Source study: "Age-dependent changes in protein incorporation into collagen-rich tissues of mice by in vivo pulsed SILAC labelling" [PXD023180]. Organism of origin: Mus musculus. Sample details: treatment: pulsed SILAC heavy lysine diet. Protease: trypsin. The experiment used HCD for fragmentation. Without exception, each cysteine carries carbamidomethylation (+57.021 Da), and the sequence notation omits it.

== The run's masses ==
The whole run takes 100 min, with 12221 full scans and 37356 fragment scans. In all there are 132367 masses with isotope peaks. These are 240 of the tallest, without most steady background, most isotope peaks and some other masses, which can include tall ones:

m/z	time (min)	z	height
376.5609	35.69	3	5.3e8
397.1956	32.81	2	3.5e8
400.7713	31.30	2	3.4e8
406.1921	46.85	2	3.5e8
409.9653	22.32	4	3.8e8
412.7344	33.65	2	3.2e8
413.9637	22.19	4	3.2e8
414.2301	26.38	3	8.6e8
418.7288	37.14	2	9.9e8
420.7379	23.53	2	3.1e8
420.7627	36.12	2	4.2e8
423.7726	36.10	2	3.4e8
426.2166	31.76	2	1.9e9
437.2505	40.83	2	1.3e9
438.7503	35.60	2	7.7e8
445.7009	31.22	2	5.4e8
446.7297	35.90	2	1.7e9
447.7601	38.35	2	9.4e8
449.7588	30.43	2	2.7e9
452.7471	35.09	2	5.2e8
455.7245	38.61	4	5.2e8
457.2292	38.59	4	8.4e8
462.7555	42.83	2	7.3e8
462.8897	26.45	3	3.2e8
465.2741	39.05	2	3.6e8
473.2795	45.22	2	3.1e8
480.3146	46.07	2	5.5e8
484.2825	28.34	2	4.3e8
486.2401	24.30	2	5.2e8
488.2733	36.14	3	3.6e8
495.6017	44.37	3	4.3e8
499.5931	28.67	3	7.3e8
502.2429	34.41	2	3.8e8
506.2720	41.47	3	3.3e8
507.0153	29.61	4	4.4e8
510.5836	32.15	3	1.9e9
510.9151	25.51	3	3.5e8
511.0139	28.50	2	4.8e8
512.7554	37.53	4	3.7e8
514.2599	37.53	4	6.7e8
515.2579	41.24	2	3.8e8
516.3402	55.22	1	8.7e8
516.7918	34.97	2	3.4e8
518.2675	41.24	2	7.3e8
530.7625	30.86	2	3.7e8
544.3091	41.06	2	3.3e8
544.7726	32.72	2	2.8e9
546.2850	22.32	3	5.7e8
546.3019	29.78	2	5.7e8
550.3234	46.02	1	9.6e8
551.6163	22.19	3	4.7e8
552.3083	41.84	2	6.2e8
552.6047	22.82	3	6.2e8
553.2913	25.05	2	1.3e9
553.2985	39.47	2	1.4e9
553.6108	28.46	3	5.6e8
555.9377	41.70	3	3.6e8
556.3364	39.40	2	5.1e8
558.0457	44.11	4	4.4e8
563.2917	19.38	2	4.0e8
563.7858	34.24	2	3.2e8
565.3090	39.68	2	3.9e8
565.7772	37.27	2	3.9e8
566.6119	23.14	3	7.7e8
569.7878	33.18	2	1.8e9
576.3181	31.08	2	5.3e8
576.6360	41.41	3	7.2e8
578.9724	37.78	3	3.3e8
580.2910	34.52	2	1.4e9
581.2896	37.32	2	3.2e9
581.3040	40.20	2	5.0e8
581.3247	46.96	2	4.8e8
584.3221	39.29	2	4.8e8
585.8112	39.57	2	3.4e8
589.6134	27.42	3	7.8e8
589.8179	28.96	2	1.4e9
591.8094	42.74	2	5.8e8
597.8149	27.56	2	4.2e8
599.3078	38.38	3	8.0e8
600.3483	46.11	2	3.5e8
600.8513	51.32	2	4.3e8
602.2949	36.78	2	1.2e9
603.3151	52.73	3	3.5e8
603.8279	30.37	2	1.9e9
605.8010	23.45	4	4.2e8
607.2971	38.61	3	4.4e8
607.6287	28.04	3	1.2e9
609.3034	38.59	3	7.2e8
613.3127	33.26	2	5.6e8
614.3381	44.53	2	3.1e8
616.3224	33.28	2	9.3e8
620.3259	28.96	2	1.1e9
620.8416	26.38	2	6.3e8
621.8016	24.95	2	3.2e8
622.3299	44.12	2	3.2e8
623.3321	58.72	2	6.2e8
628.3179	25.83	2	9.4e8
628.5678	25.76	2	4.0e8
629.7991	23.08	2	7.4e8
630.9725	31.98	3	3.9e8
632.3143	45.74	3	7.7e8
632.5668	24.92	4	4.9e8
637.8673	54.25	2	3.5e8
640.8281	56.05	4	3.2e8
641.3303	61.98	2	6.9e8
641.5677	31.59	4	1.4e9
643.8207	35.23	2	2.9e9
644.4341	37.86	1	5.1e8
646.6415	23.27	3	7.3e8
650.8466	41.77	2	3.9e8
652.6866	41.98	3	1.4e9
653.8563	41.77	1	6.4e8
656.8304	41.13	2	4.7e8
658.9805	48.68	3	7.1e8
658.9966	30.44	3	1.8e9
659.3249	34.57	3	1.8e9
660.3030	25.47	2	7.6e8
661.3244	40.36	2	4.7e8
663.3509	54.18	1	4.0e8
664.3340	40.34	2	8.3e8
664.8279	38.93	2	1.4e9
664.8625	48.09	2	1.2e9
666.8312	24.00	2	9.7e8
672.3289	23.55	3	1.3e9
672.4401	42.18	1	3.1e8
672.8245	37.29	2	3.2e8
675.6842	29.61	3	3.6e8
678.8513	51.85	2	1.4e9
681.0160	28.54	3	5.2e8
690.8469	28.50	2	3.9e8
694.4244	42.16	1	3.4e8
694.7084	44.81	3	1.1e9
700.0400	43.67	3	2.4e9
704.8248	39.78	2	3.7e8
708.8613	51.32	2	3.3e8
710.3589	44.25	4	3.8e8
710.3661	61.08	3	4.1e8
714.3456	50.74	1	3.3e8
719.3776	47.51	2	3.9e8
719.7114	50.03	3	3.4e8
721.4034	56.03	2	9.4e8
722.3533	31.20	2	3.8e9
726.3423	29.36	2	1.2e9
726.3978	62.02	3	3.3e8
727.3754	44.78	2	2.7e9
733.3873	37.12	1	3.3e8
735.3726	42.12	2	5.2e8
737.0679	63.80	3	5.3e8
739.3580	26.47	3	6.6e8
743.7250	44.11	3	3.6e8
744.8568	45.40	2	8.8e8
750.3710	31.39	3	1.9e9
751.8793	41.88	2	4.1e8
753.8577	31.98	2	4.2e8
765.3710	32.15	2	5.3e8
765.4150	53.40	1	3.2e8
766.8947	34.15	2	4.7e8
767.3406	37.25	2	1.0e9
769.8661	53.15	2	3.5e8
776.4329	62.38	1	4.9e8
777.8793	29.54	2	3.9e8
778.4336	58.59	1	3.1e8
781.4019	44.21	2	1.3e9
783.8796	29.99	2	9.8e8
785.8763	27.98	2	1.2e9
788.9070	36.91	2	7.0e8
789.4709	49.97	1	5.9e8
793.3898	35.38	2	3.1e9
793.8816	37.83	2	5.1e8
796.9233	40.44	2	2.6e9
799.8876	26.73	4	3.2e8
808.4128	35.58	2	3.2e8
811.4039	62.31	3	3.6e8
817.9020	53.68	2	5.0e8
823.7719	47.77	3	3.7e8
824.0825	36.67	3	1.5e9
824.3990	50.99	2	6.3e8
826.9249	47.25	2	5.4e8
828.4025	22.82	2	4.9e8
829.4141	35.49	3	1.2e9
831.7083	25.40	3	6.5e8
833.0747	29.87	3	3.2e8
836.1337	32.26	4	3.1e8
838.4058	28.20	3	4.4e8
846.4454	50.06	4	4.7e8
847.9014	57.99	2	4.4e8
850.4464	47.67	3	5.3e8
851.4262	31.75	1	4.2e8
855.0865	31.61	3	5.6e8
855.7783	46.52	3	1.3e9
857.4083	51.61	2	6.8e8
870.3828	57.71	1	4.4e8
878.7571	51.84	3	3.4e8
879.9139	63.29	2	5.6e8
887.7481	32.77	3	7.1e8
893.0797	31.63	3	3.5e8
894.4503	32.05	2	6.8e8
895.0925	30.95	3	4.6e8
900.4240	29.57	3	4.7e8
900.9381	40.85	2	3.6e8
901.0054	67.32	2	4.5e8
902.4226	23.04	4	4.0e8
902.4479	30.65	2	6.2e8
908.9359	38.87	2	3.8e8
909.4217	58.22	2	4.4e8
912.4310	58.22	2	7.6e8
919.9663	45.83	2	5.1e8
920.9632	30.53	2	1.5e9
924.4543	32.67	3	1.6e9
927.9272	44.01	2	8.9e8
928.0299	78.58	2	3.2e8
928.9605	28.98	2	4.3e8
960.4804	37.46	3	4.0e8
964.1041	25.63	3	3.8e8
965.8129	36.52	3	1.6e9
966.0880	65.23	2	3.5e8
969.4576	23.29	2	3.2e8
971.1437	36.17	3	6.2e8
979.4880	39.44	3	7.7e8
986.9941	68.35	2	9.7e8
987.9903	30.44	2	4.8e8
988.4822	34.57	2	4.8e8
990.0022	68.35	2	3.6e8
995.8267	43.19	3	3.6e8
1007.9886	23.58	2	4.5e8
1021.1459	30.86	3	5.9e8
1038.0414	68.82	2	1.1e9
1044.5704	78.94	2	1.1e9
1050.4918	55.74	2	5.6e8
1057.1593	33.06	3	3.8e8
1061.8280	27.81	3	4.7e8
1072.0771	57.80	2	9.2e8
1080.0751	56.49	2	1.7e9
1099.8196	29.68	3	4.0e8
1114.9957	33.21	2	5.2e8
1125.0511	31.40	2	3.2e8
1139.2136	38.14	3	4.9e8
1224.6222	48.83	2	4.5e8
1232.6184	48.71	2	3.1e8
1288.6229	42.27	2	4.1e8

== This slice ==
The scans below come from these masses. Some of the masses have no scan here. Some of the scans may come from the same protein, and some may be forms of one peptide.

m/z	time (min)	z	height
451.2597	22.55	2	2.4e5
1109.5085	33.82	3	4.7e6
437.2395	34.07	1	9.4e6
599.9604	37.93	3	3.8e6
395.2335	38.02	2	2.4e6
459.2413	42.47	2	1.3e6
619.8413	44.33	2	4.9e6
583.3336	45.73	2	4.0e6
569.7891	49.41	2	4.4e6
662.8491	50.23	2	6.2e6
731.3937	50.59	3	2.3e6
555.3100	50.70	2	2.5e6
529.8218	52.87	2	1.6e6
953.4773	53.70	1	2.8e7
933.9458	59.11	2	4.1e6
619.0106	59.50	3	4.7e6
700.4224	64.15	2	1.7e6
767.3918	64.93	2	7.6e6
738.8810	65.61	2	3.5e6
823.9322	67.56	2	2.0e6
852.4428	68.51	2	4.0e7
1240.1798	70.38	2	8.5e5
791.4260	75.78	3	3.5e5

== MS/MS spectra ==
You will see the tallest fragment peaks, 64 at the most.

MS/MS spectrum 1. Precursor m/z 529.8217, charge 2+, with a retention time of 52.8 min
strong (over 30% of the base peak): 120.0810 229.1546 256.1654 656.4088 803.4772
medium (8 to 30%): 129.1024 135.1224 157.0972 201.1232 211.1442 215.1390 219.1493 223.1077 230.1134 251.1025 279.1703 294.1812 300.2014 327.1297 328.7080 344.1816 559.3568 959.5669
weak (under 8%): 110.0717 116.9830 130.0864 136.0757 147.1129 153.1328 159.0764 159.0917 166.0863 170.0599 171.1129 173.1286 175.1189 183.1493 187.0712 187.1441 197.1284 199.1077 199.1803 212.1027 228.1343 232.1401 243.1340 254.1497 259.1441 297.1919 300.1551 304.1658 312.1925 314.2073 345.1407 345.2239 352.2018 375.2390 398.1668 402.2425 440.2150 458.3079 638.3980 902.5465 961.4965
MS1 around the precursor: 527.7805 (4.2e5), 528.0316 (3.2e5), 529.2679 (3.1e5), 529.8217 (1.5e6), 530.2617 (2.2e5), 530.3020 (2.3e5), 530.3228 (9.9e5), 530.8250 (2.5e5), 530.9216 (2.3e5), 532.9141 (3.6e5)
Peak identities: imm. F at 120.0810 | a2+ at 129.1024 | b2+ at 157.0972 | internal IG at 171.1129 | y1+ at 175.1189 | internal TL-CO at 187.1441 | internal TL-H2O at 197.1284 | internal PT at 199.1077 | internal TL at 215.1390 | y2+ at 232.1401 | b3+ at 256.1654 | internal PTL-H2O at 294.1812 | internal GVF at 304.1658 | internal PTL at 312.1925 | y6++ at 328.7080 | y3+ at 345.2239 | y7++ at 402.2425 | y4+ at 458.3079 | y5+ at 559.3568 | y6-H2O+ at 638.3980 | y6+ at 656.4088 | y7+ at 803.4772 | y8+ at 902.5465 | y9+ at 959.5669
Possible peptides:
1. VGVFPTLIGR [very high, 99%]

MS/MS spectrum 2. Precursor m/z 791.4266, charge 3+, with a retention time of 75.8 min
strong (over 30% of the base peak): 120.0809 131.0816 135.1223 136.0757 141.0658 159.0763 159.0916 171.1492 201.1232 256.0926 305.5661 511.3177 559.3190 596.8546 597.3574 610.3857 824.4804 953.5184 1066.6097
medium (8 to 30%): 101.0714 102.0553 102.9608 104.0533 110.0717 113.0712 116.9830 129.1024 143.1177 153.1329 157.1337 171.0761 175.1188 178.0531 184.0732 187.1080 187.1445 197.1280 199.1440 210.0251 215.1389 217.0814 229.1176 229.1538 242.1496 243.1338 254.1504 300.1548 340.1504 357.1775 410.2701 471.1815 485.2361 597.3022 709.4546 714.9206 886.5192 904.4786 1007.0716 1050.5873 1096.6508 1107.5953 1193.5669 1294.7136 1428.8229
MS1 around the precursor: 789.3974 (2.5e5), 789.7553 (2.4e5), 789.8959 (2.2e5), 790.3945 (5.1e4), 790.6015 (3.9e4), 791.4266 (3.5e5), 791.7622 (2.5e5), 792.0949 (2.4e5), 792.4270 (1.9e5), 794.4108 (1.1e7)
Peak identities: imm. Q at 101.0714 | imm. E at 102.0553 | a2+ at 131.0816 | y1-H2O+ at 135.1223 | b2-H2O+ at 141.0658 | y1+ at 153.1329 | b2+ at 159.0763 | y4-NH3++ at 197.1280 | b3-H2O+ at 256.0926 | internal QEV at 357.1775 | y4+ at 410.2701 | b6-H2O+ at 471.1815 | y5+ at 511.3177 | y6+ at 610.3857 | y7+ at 709.4546 | y13++ at 714.9206 | y8+ at 824.4804 | y9+ at 953.5184 | y10+ at 1066.6097 | y21++ at 1107.5953 | b12+ at 1193.5669 | y12+ at 1294.7136 | y13+ at 1428.8229
Possible peptides:
1. GTDSGAQEVVK[Label:13C(6)]DILEDVVTSAVK[Label:13C(6)] [very high, 99%]

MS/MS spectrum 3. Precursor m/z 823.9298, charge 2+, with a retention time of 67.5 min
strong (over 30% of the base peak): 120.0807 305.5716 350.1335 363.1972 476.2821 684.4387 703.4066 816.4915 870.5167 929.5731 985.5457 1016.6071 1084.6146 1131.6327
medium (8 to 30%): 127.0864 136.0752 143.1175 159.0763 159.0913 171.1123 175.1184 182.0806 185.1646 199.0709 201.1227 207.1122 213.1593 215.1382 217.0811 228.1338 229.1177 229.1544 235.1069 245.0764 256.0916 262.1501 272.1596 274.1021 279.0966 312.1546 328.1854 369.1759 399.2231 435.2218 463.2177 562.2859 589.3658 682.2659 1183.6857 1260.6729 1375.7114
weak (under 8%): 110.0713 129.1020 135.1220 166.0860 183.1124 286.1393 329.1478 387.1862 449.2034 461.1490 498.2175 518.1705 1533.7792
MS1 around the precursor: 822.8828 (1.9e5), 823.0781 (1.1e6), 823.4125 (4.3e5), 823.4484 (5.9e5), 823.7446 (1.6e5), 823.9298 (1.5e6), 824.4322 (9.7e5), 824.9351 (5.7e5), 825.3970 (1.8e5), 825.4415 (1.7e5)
Peak identities: a2+ at 143.1175 | b2+ at 171.1123 | y1+ at 175.1184 | internal GTD-H2O at 256.0916 | y2+ at 262.1501 | b3+ at 272.1596 | internal GTD at 274.1021 | y3+ at 363.1972 | b4-H2O+ at 369.1759 | b4+ at 387.1862 | internal TDED at 461.1490 | y4+ at 476.2821 | b5-H2O+ at 498.2175 | y5+ at 589.3658 | y6+ at 703.4066 | y7+ at 816.4915 | y8+ at 929.5731 | y9+ at 1016.6071 | y10+ at 1131.6327 | y11+ at 1260.6729 | y12+ at 1375.7114 | y14+ at 1533.7792
Possible peptides:
1. LGTDEDSILNLLTSR [very high, 99%]

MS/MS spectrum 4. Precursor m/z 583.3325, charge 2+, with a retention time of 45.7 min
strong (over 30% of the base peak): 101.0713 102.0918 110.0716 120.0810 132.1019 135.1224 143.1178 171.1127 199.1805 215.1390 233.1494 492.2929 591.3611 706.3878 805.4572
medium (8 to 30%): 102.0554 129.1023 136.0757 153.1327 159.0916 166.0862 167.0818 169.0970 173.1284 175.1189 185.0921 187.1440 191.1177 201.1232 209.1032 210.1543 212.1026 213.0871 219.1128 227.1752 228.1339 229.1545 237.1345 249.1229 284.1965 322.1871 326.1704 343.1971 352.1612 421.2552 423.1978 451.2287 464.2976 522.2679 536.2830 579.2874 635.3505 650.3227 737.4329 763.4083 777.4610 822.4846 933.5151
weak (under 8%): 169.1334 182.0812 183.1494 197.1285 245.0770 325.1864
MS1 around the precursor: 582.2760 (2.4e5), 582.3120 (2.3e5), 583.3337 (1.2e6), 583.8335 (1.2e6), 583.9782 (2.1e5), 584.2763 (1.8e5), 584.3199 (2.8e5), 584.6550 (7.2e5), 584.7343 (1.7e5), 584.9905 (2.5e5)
Peak identities: imm. Q at 101.0713 | imm. H at 110.0716 | y1+ at 132.1019 | a2+ at 143.1178 | b2+ at 171.1127 | internal AH at 209.1032 | y2-H2O+ at 215.1390 | internal VQ at 228.1339 | y2+ at 233.1494 | internal HV at 237.1345 | b3+ at 284.1965 | internal LAH at 322.1871 | y3-H2O+ at 343.1971 | internal HVD at 352.1612 | internal VLAH at 421.2552 | internal AHVD at 423.1978 | internal HVDV at 451.2287 | a5+ at 464.2976 | b5+ at 492.2929 | b6+ at 591.3611 | b7+ at 706.3878 | a8+ at 777.4610 | b8+ at 805.4572 | b9+ at 933.5151
Possible peptides:
1. AVLAHVDVQTL [very high, 98%]

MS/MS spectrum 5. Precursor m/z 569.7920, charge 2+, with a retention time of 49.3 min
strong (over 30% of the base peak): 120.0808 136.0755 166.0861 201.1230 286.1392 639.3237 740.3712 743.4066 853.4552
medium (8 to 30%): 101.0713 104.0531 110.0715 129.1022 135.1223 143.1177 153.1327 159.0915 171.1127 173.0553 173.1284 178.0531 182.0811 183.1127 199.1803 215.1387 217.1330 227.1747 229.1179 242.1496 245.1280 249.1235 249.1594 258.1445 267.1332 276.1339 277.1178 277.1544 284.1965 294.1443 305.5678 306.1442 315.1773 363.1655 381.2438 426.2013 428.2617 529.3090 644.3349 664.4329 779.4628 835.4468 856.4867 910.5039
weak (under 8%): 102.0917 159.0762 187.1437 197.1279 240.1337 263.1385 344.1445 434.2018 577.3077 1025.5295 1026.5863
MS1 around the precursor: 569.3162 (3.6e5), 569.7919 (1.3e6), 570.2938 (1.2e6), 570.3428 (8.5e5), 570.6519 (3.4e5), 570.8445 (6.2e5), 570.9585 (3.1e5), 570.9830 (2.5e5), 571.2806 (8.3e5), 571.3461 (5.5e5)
Peak identities: imm. F at 120.0808 | imm. Y at 136.0755 | b2+ at 173.0553 | y1+ at 182.0811 | a3+ at 258.1445 | b3+ at 286.1392 | internal TGR at 315.1773 | y3+ at 426.2013 | internal LTGR at 428.2617 | y5+ at 639.3237 | y6+ at 740.3712 | y7-H2O+ at 835.4468 | y7+ at 853.4552
Possible peptides:
1. GDILTGRPFY [high, 90%]

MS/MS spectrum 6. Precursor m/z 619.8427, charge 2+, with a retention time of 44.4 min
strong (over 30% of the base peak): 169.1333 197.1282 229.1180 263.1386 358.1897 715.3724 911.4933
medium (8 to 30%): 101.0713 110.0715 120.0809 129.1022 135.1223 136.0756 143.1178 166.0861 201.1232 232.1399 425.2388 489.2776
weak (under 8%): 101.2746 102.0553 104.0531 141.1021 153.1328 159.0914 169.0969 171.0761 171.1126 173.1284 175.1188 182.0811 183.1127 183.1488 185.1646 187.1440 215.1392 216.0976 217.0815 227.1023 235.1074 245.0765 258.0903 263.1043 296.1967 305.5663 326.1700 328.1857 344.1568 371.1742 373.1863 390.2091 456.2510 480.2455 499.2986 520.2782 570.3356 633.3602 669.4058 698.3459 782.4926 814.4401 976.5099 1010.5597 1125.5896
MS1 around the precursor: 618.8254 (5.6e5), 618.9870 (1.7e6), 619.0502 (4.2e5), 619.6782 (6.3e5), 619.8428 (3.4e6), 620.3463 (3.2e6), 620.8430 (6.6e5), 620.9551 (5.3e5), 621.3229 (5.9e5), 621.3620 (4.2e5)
Peak identities: imm. Q at 101.0713 | imm. E at 102.0553 | internal VP-CO at 169.1333 | y1+ at 175.1188 | internal VP at 197.1282 | a2+ at 201.1232 | internal QS at 216.0976 | internal PE at 227.1023 | b2+ at 229.1180 | internal VPV at 296.1967 | internal VPE at 326.1700 | b3+ at 328.1857 | y6++ at 358.1897 | y3-NH3+ at 373.1863 | y3+ at 390.2091 | b4+ at 425.2388 | y8++ at 456.2510 | y4+ at 489.2776 | y6-NH3+ at 698.3459 | y6+ at 715.3724 | y7+ at 814.4401 | y8+ at 911.4933 | y9+ at 1010.5597 | y10+ at 1125.5896
Possible peptides:
1. IDVPVPEVQSR [very high, 99%]

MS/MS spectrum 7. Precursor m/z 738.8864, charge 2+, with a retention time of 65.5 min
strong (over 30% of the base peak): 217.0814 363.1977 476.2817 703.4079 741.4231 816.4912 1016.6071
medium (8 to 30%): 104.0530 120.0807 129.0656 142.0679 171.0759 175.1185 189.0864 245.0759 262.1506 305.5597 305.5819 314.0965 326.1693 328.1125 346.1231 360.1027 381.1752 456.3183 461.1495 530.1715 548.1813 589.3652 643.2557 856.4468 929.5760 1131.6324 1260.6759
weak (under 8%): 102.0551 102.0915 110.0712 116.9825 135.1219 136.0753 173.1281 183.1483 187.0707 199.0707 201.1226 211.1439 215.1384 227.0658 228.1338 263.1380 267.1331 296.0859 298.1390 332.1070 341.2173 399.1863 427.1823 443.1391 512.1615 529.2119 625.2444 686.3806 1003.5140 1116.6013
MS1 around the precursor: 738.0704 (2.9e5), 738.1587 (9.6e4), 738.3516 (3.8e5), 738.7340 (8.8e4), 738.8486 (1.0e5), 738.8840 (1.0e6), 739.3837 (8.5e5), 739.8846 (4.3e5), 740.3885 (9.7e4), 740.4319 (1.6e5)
Relative to scan 3, the neutral mass is about 170.09 Da lighter. The peaks in common include that scan's y4+, y5+, y6+, y7+, y8+, y9+, y10+ and y11+.
Peak identities: imm. E at 102.0551 | internal SI-CO at 173.1281 | y1+ at 175.1185 | a2+ at 189.0864 | b2-H2O+ at 199.0707 | internal SI at 201.1226 | internal LT at 215.1384 | b2+ at 217.0814 | internal DE-H2O at 227.0658 | internal LN at 228.1338 | internal DE at 245.0759 | y2+ at 262.1506 | internal EDS-H2O at 314.0965 | b3-H2O+ at 328.1125 | internal EDS at 332.1070 | internal ILN at 341.2173 | b3+ at 346.1231 | internal DED at 360.1027 | y3+ at 363.1977 | b4-H2O+ at 443.1391 | b4+ at 461.1495 | y4+ at 476.2817 | b5-H2O+ at 530.1715 | b5+ at 548.1813 | y5+ at 589.3652 | b6-H2O+ at 643.2557 | y6-NH3+ at 686.3806 | y6+ at 703.4079 | y7+ at 816.4912 | y8+ at 929.5760 | y9+ at 1016.6071 | y10+ at 1131.6324 | y11+ at 1260.6759
Possible peptides:
1. TDEDSILNLLTSR [high, 90%]

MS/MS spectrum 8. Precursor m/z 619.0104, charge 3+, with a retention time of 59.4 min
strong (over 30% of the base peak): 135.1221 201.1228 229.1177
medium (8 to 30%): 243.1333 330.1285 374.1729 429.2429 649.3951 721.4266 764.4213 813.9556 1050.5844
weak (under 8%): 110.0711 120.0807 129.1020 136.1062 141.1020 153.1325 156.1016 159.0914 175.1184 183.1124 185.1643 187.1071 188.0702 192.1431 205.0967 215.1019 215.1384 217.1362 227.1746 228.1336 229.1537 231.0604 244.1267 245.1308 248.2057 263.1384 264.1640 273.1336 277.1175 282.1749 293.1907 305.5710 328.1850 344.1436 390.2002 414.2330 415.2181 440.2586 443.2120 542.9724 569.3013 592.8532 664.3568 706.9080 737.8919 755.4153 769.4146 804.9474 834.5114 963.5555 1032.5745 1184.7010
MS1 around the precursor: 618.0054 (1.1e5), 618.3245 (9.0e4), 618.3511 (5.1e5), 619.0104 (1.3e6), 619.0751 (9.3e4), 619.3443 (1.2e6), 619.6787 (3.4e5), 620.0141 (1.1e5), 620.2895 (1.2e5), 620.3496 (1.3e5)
Peak identities: imm. F at 120.0807 | y1-H2O+ at 135.1221 | y1-NH3+ at 136.1062 | y1+ at 153.1325 | internal VD-CO at 187.1071 | internal GK[Label:13C(6)] at 192.1431 | a2+ at 201.1228 | internal VD at 215.1019 | internal LT at 215.1384 | b2+ at 229.1177 | internal DD at 231.0604 | internal EL at 243.1333 | internal LK[Label:13C(6)] at 248.2057 | y2-H2O+ at 264.1640 | internal FE at 277.1175 | y2+ at 282.1749 | internal TGK[Label:13C(6)] at 293.1907 | b3+ at 328.1850 | internal VDD at 330.1285 | internal DDL at 344.1436 | a4+ at 415.2181 | y3+ at 429.2429 | internal TGK[Label:13C(6)]F at 440.2586 | b4+ at 443.2120 | y14+++ at 542.9724 | y10++ at 592.8532 | y11++ at 649.3951 | y12++ at 706.9080 | y6+ at 721.4266 | y13-H2O++ at 755.4153 | y13++ at 764.4213 | y14-H2O++ at 804.9474 | y14++ at 813.9556 | y7+ at 834.5114 | y8+ at 963.5555 | y9-H2O+ at 1032.5745 | y9+ at 1050.5844 | y10+ at 1184.7010
Possible peptides:
1. DLVDDLK[Label:13C(6)]SELTGK[Label:13C(6)]FEK[Label:13C(6)] [very high, 99%]

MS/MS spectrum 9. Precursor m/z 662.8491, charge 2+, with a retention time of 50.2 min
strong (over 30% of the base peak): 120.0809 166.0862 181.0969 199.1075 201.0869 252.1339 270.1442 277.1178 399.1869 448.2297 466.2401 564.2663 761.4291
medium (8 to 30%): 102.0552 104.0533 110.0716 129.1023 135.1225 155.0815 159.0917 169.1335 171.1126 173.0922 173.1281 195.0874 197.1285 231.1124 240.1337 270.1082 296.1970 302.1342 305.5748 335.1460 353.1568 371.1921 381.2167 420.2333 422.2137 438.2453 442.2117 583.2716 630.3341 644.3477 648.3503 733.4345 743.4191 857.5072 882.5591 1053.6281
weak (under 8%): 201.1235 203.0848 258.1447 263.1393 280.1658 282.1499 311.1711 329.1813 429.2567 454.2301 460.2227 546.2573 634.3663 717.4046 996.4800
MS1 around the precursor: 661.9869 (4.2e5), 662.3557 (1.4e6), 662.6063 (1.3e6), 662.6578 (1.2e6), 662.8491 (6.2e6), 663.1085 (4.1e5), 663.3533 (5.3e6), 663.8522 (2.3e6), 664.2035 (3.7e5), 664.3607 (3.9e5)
Peak identities: imm. E at 102.0552 | imm. H at 110.0716 | imm. F at 120.0809 | internal TA-H2O at 155.0815 | y1+ at 166.0862 | internal PV-CO at 169.1335 | internal PT-CO at 171.1126 | internal TA at 173.0922 | internal PT-H2O at 181.0969 | b2+ at 195.0874 | internal PV at 197.1285 | internal PT at 199.1075 | internal AE at 201.0869 | internal PTA-H2O at 252.1339 | internal PTA at 270.1442 | y2-H2O+ at 277.1178 | b6++ at 282.1499 | internal PVV at 296.1970 | internal TAE at 302.1342 | internal GGTI at 329.1813 | b4-H2O+ at 335.1460 | b4+ at 353.1568 | b8++ at 381.2167 | internal PTAE at 399.1869 | a5+ at 438.2453 | b5-H2O+ at 448.2297 | b5+ at 466.2401 | y5-H2O+ at 546.2573 | y5+ at 564.2663 | b7-H2O+ at 644.3477 | a8+ at 733.4345 | b8-H2O+ at 743.4191 | b8+ at 761.4291
Possible peptides:
1. HGGTIPVVPTAEF [very high, 99%]

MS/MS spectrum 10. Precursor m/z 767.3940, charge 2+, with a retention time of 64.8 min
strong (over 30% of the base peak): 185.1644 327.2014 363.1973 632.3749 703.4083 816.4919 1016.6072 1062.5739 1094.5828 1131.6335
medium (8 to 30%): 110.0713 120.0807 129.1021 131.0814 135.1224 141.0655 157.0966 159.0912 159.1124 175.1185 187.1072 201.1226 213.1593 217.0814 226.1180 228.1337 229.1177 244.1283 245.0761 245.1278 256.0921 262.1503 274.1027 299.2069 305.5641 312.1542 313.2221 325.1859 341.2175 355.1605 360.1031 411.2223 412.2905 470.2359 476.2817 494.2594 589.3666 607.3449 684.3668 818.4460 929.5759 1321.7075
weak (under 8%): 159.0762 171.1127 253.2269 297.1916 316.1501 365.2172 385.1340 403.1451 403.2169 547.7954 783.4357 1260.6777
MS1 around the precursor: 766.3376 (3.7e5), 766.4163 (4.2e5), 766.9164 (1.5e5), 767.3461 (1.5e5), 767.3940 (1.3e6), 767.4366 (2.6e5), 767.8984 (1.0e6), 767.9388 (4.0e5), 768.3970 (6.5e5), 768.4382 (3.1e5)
Compared with scan 7, this peptide measures about 57.02 Da heavier. The peaks in common include that scan's y4+, y5+, y6+, y7+, y8+, y9+, y10+ and y11+. Moved by the same mass: scan 7's b2+ to 274.1027 (b3+ here), b3+ to 403.1451 (b4+ here).
Peak identities: a2+ at 131.0814 | b2-H2O+ at 141.0655 | b2+ at 159.0762 | y1+ at 175.1185 | b3-H2O+ at 256.0921 | y2+ at 262.1503 | b3+ at 274.1027 | internal DSI at 316.1501 | internal ILN at 341.2175 | internal DED at 360.1031 | y3+ at 363.1973 | b4-H2O+ at 385.1340 | b4+ at 403.1451 | y4+ at 476.2817 | y5+ at 589.3666 | y6+ at 703.4083 | y7+ at 816.4919 | y8+ at 929.5759 | y9+ at 1016.6072 | y10+ at 1131.6335 | y11+ at 1260.6777
Possible peptides:
1. GTDEDSILNLLTSR [very high, 99%]

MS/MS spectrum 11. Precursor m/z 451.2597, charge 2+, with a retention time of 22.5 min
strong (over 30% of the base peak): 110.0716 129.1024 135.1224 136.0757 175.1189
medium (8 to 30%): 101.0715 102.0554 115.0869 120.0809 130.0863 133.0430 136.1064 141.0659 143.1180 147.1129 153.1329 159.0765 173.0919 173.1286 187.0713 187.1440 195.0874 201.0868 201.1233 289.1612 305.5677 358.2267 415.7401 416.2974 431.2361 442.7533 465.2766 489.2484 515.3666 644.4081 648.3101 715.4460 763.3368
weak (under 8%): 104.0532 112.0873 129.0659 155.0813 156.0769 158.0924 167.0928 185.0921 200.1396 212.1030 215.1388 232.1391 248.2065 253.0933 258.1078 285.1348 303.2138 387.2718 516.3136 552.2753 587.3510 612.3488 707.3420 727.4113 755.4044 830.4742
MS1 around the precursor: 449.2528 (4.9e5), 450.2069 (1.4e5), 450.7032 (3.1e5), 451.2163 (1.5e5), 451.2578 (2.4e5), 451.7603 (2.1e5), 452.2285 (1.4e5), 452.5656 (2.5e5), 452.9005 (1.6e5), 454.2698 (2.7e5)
Peak identities: imm. E at 102.0554 | imm. R-NH3 at 112.0873 | y1-H2O+ at 129.1024 | y1-NH3+ at 130.0863 | y1+ at 147.1129 | a2+ at 159.0765 | b2+ at 187.0713 | b3+ at 258.1078 | y2+ at 303.2138 | y6++ at 358.2267 | y7++ at 415.7401 | y3+ at 416.2974 | y4+ at 515.3666 | y5+ at 644.4081 | y6+ at 715.4460 | a7+ at 727.4113 | b7+ at 755.4044 | y7+ at 830.4742
Possible peptides:
1. ADAEVLRK [very high, 99%]

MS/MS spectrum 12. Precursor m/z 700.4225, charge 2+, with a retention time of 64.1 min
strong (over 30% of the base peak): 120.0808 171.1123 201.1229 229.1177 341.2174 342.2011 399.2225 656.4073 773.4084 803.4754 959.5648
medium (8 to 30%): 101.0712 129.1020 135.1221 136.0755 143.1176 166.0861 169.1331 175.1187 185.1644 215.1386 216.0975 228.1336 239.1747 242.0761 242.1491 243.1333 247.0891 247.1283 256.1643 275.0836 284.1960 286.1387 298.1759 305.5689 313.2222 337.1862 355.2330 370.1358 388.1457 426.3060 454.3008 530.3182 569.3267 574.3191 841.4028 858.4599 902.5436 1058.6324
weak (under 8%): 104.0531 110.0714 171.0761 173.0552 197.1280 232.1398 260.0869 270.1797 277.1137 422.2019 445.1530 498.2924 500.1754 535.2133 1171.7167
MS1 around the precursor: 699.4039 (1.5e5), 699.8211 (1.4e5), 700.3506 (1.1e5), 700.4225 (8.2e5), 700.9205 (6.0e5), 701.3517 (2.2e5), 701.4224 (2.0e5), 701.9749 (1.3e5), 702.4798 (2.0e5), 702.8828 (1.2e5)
Relative to scan 1, this peptide measures about 341.20 Da heavier. Shared peaks include that scan's y1+, y2+, y6+, y7+, y8+ and y9+. Moved by the same mass: that scan's b2+ to 498.2924 (b5+ here).
Peak identities: imm. F at 120.0808 | y1+ at 175.1187 | a2+ at 201.1229 | b2+ at 229.1177 | y2+ at 232.1398 | internal VGV at 256.1643 | internal LVG at 270.1797 | internal LIG at 284.1960 | b3+ at 342.2011 | internal ELVG at 399.2225 | b5+ at 498.2924 | y6+ at 656.4073 | y7+ at 803.4754 | y8+ at 902.5436 | y9+ at 959.5648 | y10+ at 1058.6324 | y11+ at 1171.7167
Possible peptides:
1. VELVGVFPTLIGR [very high, 99%]

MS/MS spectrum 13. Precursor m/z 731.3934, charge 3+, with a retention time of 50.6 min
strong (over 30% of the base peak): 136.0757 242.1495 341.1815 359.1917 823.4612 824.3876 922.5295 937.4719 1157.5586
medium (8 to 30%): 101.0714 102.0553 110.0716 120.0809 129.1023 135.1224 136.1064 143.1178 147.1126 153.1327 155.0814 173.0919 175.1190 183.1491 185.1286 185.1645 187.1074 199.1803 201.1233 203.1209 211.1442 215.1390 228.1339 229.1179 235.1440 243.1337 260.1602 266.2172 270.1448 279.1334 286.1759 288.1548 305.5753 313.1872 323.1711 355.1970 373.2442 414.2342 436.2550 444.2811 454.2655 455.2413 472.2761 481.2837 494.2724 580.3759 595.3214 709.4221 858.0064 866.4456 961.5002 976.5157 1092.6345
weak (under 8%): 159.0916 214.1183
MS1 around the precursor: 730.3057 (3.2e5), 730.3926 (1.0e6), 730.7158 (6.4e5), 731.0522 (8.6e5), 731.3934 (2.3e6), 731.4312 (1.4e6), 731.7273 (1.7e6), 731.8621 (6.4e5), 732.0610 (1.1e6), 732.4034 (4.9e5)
Peak identities: imm. E at 102.0553 | imm. H at 110.0716 | a2+ at 129.1023 | y1-H2O+ at 135.1224 | imm. Y at 136.0757 | y1-NH3+ at 136.1064 | y1+ at 153.1327 | y2+ at 266.2172 | b5+ at 494.2724 | y5+ at 580.3759 | b6+ at 595.3214 | y6+ at 709.4221 | y7+ at 823.4612 | b9+ at 824.3876 | y8+ at 922.5295 | b10+ at 937.4719 | y10+ at 1092.6345 | b12+ at 1157.5586
Possible peptides:
1. VGSHITGGDIYGIVNENSLIK[Label:13C(6)] [very high, 99%]

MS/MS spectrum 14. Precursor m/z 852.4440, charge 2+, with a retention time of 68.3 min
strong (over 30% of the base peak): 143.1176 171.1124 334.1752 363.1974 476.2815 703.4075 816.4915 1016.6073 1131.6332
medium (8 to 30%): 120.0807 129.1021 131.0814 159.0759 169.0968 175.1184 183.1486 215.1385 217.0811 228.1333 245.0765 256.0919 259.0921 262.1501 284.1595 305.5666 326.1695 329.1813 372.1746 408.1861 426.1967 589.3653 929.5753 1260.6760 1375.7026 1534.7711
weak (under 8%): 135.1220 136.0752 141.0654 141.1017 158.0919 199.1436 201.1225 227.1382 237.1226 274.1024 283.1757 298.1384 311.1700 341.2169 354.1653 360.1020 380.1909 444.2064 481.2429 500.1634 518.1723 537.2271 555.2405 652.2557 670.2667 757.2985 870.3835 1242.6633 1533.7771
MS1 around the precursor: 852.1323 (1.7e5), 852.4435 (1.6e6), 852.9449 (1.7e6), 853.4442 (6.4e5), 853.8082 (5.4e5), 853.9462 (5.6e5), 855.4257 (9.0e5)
Against scan 3, this peptide measures about 57.03 Da heavier. The peaks in common include scan 3's y6+, y7+, y8+, y9+, y10+, y11+, y12+ and y14+. Shifted by that mass: that scan's b2+ to 228.1333 (b3+ here), b3+ to 329.1813 (b4+ here), b4+ to 444.2064 (b5+ here).
Peak identities: internal GT-CO at 131.0814 | internal GT-H2O at 141.0654 | a2+ at 143.1176 | y1-NH3+ at 158.0919 | internal GT at 159.0759 | b2+ at 171.1124 | y1+ at 175.1184 | internal SI at 201.1225 | internal LT at 215.1385 | internal TD at 217.0811 | b3+ at 228.1333 | internal DE at 245.0765 | internal GTD-H2O at 256.0919 | y2+ at 262.1501 | internal GTD at 274.1024 | b4-H2O+ at 311.1700 | b4+ at 329.1813 | internal ILN at 341.2169 | internal DED at 360.1020 | y3+ at 363.1974 | b5-H2O+ at 426.1967 | b5+ at 444.2064 | y4+ at 476.2815 | b6-H2O+ at 555.2405 | y5+ at 589.3653 | b7-H2O+ at 670.2667 | y6+ at 703.4075 | b8-H2O+ at 757.2985 | y7+ at 816.4915 | b9-H2O+ at 870.3835 | y8+ at 929.5753 | y9+ at 1016.6073 | y10+ at 1131.6332 | y11-H2O+ at 1242.6633 | y11+ at 1260.6760 | y12+ at 1375.7026 | y14+ at 1533.7771 | y14+ M+1 at 1534.7711
Possible peptides:
1. GLGTDEDSILNLLTSR [very high, 99%]

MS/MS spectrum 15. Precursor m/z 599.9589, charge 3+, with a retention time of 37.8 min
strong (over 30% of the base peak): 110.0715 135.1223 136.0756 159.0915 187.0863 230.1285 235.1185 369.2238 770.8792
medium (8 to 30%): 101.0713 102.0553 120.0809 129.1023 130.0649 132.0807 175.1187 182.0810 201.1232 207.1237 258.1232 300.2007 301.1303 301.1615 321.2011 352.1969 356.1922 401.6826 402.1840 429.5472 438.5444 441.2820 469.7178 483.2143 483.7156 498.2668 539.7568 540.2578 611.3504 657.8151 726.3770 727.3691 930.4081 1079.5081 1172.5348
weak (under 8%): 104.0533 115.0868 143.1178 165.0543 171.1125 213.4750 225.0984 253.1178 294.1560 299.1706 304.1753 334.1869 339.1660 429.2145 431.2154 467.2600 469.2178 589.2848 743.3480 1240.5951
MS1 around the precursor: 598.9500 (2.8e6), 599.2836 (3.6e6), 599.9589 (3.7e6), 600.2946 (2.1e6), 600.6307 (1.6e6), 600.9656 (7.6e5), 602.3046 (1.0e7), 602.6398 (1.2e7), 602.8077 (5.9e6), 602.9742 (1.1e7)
Peak identities: imm. E at 102.0553 | imm. W at 159.0915 | y1+ at 175.1187 | a2+ at 230.1285 | b2+ at 258.1232 | internal SGR at 301.1615 | y3-NH3+ at 352.1969 | y3+ at 369.2238 | y4+ at 498.2668 | y5+ at 611.3504 | y13++ at 727.3691 | y14++ at 770.8792 | y11+ at 1240.5951
Possible peptides:
1. AWSGRPASCVDLEPPR [very high, 99%]

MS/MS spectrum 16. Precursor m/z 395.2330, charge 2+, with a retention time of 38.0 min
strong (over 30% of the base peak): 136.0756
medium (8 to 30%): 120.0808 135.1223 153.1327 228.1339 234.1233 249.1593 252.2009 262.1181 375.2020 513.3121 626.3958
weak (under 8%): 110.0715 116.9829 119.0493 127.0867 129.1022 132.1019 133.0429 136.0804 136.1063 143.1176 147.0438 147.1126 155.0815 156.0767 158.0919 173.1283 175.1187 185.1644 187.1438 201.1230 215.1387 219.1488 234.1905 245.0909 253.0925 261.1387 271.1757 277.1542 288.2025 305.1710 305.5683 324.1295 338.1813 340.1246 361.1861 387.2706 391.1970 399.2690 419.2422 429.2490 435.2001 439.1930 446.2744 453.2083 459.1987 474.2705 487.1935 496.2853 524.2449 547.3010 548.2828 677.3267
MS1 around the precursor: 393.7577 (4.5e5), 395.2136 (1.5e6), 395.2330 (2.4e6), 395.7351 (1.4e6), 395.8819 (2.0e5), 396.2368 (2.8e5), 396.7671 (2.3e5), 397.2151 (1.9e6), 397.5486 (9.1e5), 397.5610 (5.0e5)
Peak identities: imm. H at 110.0715 | y1-H2O+ at 135.1223 | y1-NH3+ at 136.1063 | y1+ at 153.1327 | a2+ at 173.1283 | b2+ at 201.1230 | b3+ at 338.1813 | b5+ at 524.2449
Possible peptides:
1. TVHEGLK[Label:13C(6)] [very low, 35%]

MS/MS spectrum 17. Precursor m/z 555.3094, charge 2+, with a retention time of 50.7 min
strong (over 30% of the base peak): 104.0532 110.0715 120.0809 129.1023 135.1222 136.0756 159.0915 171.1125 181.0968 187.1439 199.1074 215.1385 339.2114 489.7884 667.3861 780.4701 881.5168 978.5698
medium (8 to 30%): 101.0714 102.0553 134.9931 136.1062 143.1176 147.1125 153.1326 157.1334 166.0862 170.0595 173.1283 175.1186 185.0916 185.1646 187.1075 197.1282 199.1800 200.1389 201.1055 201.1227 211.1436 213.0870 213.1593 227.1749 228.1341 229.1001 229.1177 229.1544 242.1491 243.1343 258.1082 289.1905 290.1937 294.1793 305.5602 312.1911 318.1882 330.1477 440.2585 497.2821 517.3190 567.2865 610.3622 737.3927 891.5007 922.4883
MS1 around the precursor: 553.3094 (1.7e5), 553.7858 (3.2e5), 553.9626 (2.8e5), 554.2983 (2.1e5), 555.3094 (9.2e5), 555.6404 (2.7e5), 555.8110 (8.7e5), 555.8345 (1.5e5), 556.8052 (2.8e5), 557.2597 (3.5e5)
Peak identities: imm. M at 104.0532 | y1-H2O+ at 135.1222 | y1-NH3+ at 136.1062 | y1+ at 153.1326 | imm. W at 159.0915 | a2+ at 201.1055 | internal GLG at 228.1341 | b2+ at 229.1001 | internal PTL-H2O at 294.1793 | internal PTL at 312.1911 | b3+ at 330.1477 | y2+ at 339.2114 | y3+ at 440.2585 | y9++ at 489.7884 | y4+ at 497.2821 | y5+ at 610.3622 | y6+ at 667.3861 | y7+ at 780.4701 | y8+ at 881.5168 | y9+ at 978.5698
Possible peptides:
1. MPTLGLGTWK[Label:13C(6)] [very high, 99%]

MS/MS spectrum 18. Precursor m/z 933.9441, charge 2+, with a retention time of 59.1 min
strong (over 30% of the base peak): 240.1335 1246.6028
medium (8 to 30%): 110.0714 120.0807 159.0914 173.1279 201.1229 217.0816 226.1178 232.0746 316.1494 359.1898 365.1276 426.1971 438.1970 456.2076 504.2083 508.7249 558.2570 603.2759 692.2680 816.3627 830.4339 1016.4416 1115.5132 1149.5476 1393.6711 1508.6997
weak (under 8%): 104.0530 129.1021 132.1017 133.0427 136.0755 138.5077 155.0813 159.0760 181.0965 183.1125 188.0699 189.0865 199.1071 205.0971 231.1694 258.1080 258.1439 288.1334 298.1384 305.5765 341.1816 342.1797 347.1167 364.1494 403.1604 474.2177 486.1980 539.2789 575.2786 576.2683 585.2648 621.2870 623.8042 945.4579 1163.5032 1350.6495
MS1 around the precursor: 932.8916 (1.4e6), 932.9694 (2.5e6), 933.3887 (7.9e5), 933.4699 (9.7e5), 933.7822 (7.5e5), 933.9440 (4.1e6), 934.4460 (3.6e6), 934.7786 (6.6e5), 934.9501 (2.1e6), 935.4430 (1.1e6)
Peak identities: imm. F at 120.0807 | y1+ at 132.1017 | internal PG at 155.0813 | b2+ at 159.0760 | internal TV-CO at 173.1279 | internal TV-H2O at 183.1125 | internal TD-CO at 189.0865 | internal TV at 201.1229 | internal GF at 205.0971 | internal TD at 217.0816 | y2+ at 231.1694 | b3-H2O+ at 240.1335 | internal ADA at 258.1080 | b3+ at 258.1439 | internal VTD-H2O at 298.1384 | internal VTD at 316.1494 | b4-H2O+ at 341.1816 | b4+ at 359.1898 | internal TDF at 364.1494 | b5-H2O+ at 456.2076 | b5+ at 474.2177 | y11++ at 575.2786 | b6-H2O+ at 603.2759 | b6+ at 621.2870 | y12++ at 623.8042 | y8+ at 830.4339 | y9+ at 945.4579 | y11+ at 1149.5476 | y12+ at 1246.6028 | y13+ at 1393.6711 | y14+ at 1508.6997
Possible peptides:
1. GTVTDFPGFDGRADAEVL [very high, 99%]

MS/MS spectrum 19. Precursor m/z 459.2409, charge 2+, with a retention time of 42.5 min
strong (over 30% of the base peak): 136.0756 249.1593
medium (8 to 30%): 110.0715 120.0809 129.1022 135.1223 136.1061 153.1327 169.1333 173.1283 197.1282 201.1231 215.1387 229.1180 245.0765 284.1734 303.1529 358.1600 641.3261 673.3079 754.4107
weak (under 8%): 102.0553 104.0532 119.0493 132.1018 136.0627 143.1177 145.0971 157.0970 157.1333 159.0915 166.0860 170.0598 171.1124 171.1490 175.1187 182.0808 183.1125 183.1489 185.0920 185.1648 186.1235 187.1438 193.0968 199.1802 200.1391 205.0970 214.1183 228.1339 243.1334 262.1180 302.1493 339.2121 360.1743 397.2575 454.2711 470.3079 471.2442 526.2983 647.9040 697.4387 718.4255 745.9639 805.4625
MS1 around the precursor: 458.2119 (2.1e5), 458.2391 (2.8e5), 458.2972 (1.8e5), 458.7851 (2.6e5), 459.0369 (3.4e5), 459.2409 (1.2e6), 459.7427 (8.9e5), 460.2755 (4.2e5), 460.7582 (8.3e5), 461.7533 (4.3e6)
Peak identities: imm. E at 102.0553 | imm. M at 104.0532 | y1-H2O+ at 135.1223 | imm. Y at 136.0756 | y1-NH3+ at 136.1061 | y1+ at 153.1327 | a2+ at 249.1593 | y2+ at 284.1734 | internal LDE at 358.1600 | y3+ at 397.2575 | internal LDEL at 471.2442 | y4+ at 526.2983 | y5+ at 641.3261 | y6+ at 754.4107
Possible peptides:
1. YLDELMK[Label:13C(6)] [very high, 99%]

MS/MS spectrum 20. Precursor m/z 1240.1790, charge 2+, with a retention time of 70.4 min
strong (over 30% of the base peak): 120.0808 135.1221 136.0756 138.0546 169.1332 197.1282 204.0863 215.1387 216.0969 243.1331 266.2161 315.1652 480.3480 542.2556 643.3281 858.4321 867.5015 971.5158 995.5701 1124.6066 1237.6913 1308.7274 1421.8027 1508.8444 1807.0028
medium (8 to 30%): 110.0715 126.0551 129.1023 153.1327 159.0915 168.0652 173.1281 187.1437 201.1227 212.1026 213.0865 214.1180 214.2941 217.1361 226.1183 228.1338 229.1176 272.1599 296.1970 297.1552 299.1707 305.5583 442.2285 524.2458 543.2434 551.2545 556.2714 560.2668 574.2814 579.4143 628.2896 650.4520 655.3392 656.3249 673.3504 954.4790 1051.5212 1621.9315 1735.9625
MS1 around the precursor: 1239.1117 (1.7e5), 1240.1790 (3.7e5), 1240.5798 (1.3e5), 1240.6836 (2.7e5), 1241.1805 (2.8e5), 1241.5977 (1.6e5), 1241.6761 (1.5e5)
Peak identities: y1-H2O+ at 135.1221 | y1+ at 153.1327 | internal IS-CO at 173.1281 | internal TL-CO at 187.1437 | internal TL-H2O at 197.1282 | internal IS at 201.1227 | b2+ at 214.1180 | internal TL at 215.1387 | internal NT at 216.0969 | internal NI at 228.1338 | internal LE at 243.1331 | y2+ at 266.2161 | internal SAL at 272.1599 | b3-H2O+ at 297.1552 | internal LAN at 299.1707 | b3+ at 315.1652 | internal ALEQ at 442.2285 | y4+ at 480.3480 | b6-H2O+ at 542.2556 | b6-NH3+ at 543.2434 | b6+ at 560.2668 | y5+ at 579.4143 | y6+ at 650.4520 | b7-H2O+ at 655.3392 | b7-NH3+ at 656.3249 | b7+ at 673.3504 | b9+ at 858.4321 | y8+ at 867.5015 | b10-NH3+ at 954.4790 | b10+ at 971.5158 | y9+ at 995.5701 | y10+ at 1124.6066 | y11+ at 1237.6913 | y12+ at 1308.7274 | y13+ at 1421.8027 | y14+ at 1508.8444 | y15+ at 1621.9315 | y16+ at 1735.9625 | y17+ at 1807.0028
Possible peptides:
1. VNTSSALANISLALEQGCAVTLLK[Label:13C(6)] [very high, 99%]

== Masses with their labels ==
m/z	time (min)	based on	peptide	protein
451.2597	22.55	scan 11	ADAEVLRK	Anxa5
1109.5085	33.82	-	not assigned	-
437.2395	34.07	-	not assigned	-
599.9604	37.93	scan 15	AWSGRPASCVDLEPPR	Srpx
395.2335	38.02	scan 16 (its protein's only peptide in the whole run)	TVHEGLK[Label:13C(6)] (only a guess)	Sfmbt1, if the peptide is right (rests on one peptide)
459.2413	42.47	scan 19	YLDELMK[Label:13C(6)]	Iqgap1
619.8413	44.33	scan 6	IDVPVPEVQSR	Ndufa10
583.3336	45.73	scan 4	AVLAHVDVQTL	Igsf8
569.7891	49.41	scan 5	GDILTGRPFY	Fbn2
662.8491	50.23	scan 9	HGGTIPVVPTAEF	Glud1
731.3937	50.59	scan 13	VGSHITGGDIYGIVNENSLIK[Label:13C(6)]	Atp6v1a
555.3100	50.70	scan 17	MPTLGLGTWK[Label:13C(6)]	Akr1b1
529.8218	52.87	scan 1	VGVFPTLIGR	Srpx
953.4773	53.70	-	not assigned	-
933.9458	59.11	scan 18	GTVTDFPGFDGRADAEVL	Anxa5
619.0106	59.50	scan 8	DLVDDLK[Label:13C(6)]SELTGK[Label:13C(6)]FEK[Label:13C(6)]	Anxa5
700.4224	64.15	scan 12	VELVGVFPTLIGR	Srpx
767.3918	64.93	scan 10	GTDEDSILNLLTSR	Anxa5
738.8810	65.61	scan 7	TDEDSILNLLTSR	Anxa5
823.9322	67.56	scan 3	LGTDEDSILNLLTSR	Anxa5
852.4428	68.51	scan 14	GLGTDEDSILNLLTSR	Anxa5
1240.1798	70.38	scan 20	VNTSSALANISLALEQGCAVTLLK[Label:13C(6)]	Iqgap1
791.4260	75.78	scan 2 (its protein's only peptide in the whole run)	GTDSGAQEVVK[Label:13C(6)]DILEDVVTSAVK[Label:13C(6)]	Arfgef2 (rests on one peptide)

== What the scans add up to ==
- Scans 1, 12 and 15: 3 peptides of Sushi-repeat-containing protein SRPX (Srpx, Q9R0M3). These scans cover residues 166-181 and 377-389 of its 464 residues.
- Scans 3, 7, 8, 10, 11, 14 and 18: 7 peptides of Annexin A5 (Anxa5, P48036). These scans cover residues 5-24, 28-43 and 62-77 of its 319 residues.
- Scans 19 and 20: 2 peptides of Ras GTPase-activating-like protein IQGAP1 (Iqgap1, Q9JKF1). These scans cover residues 303-326 and 497-503 of its 1657 residues.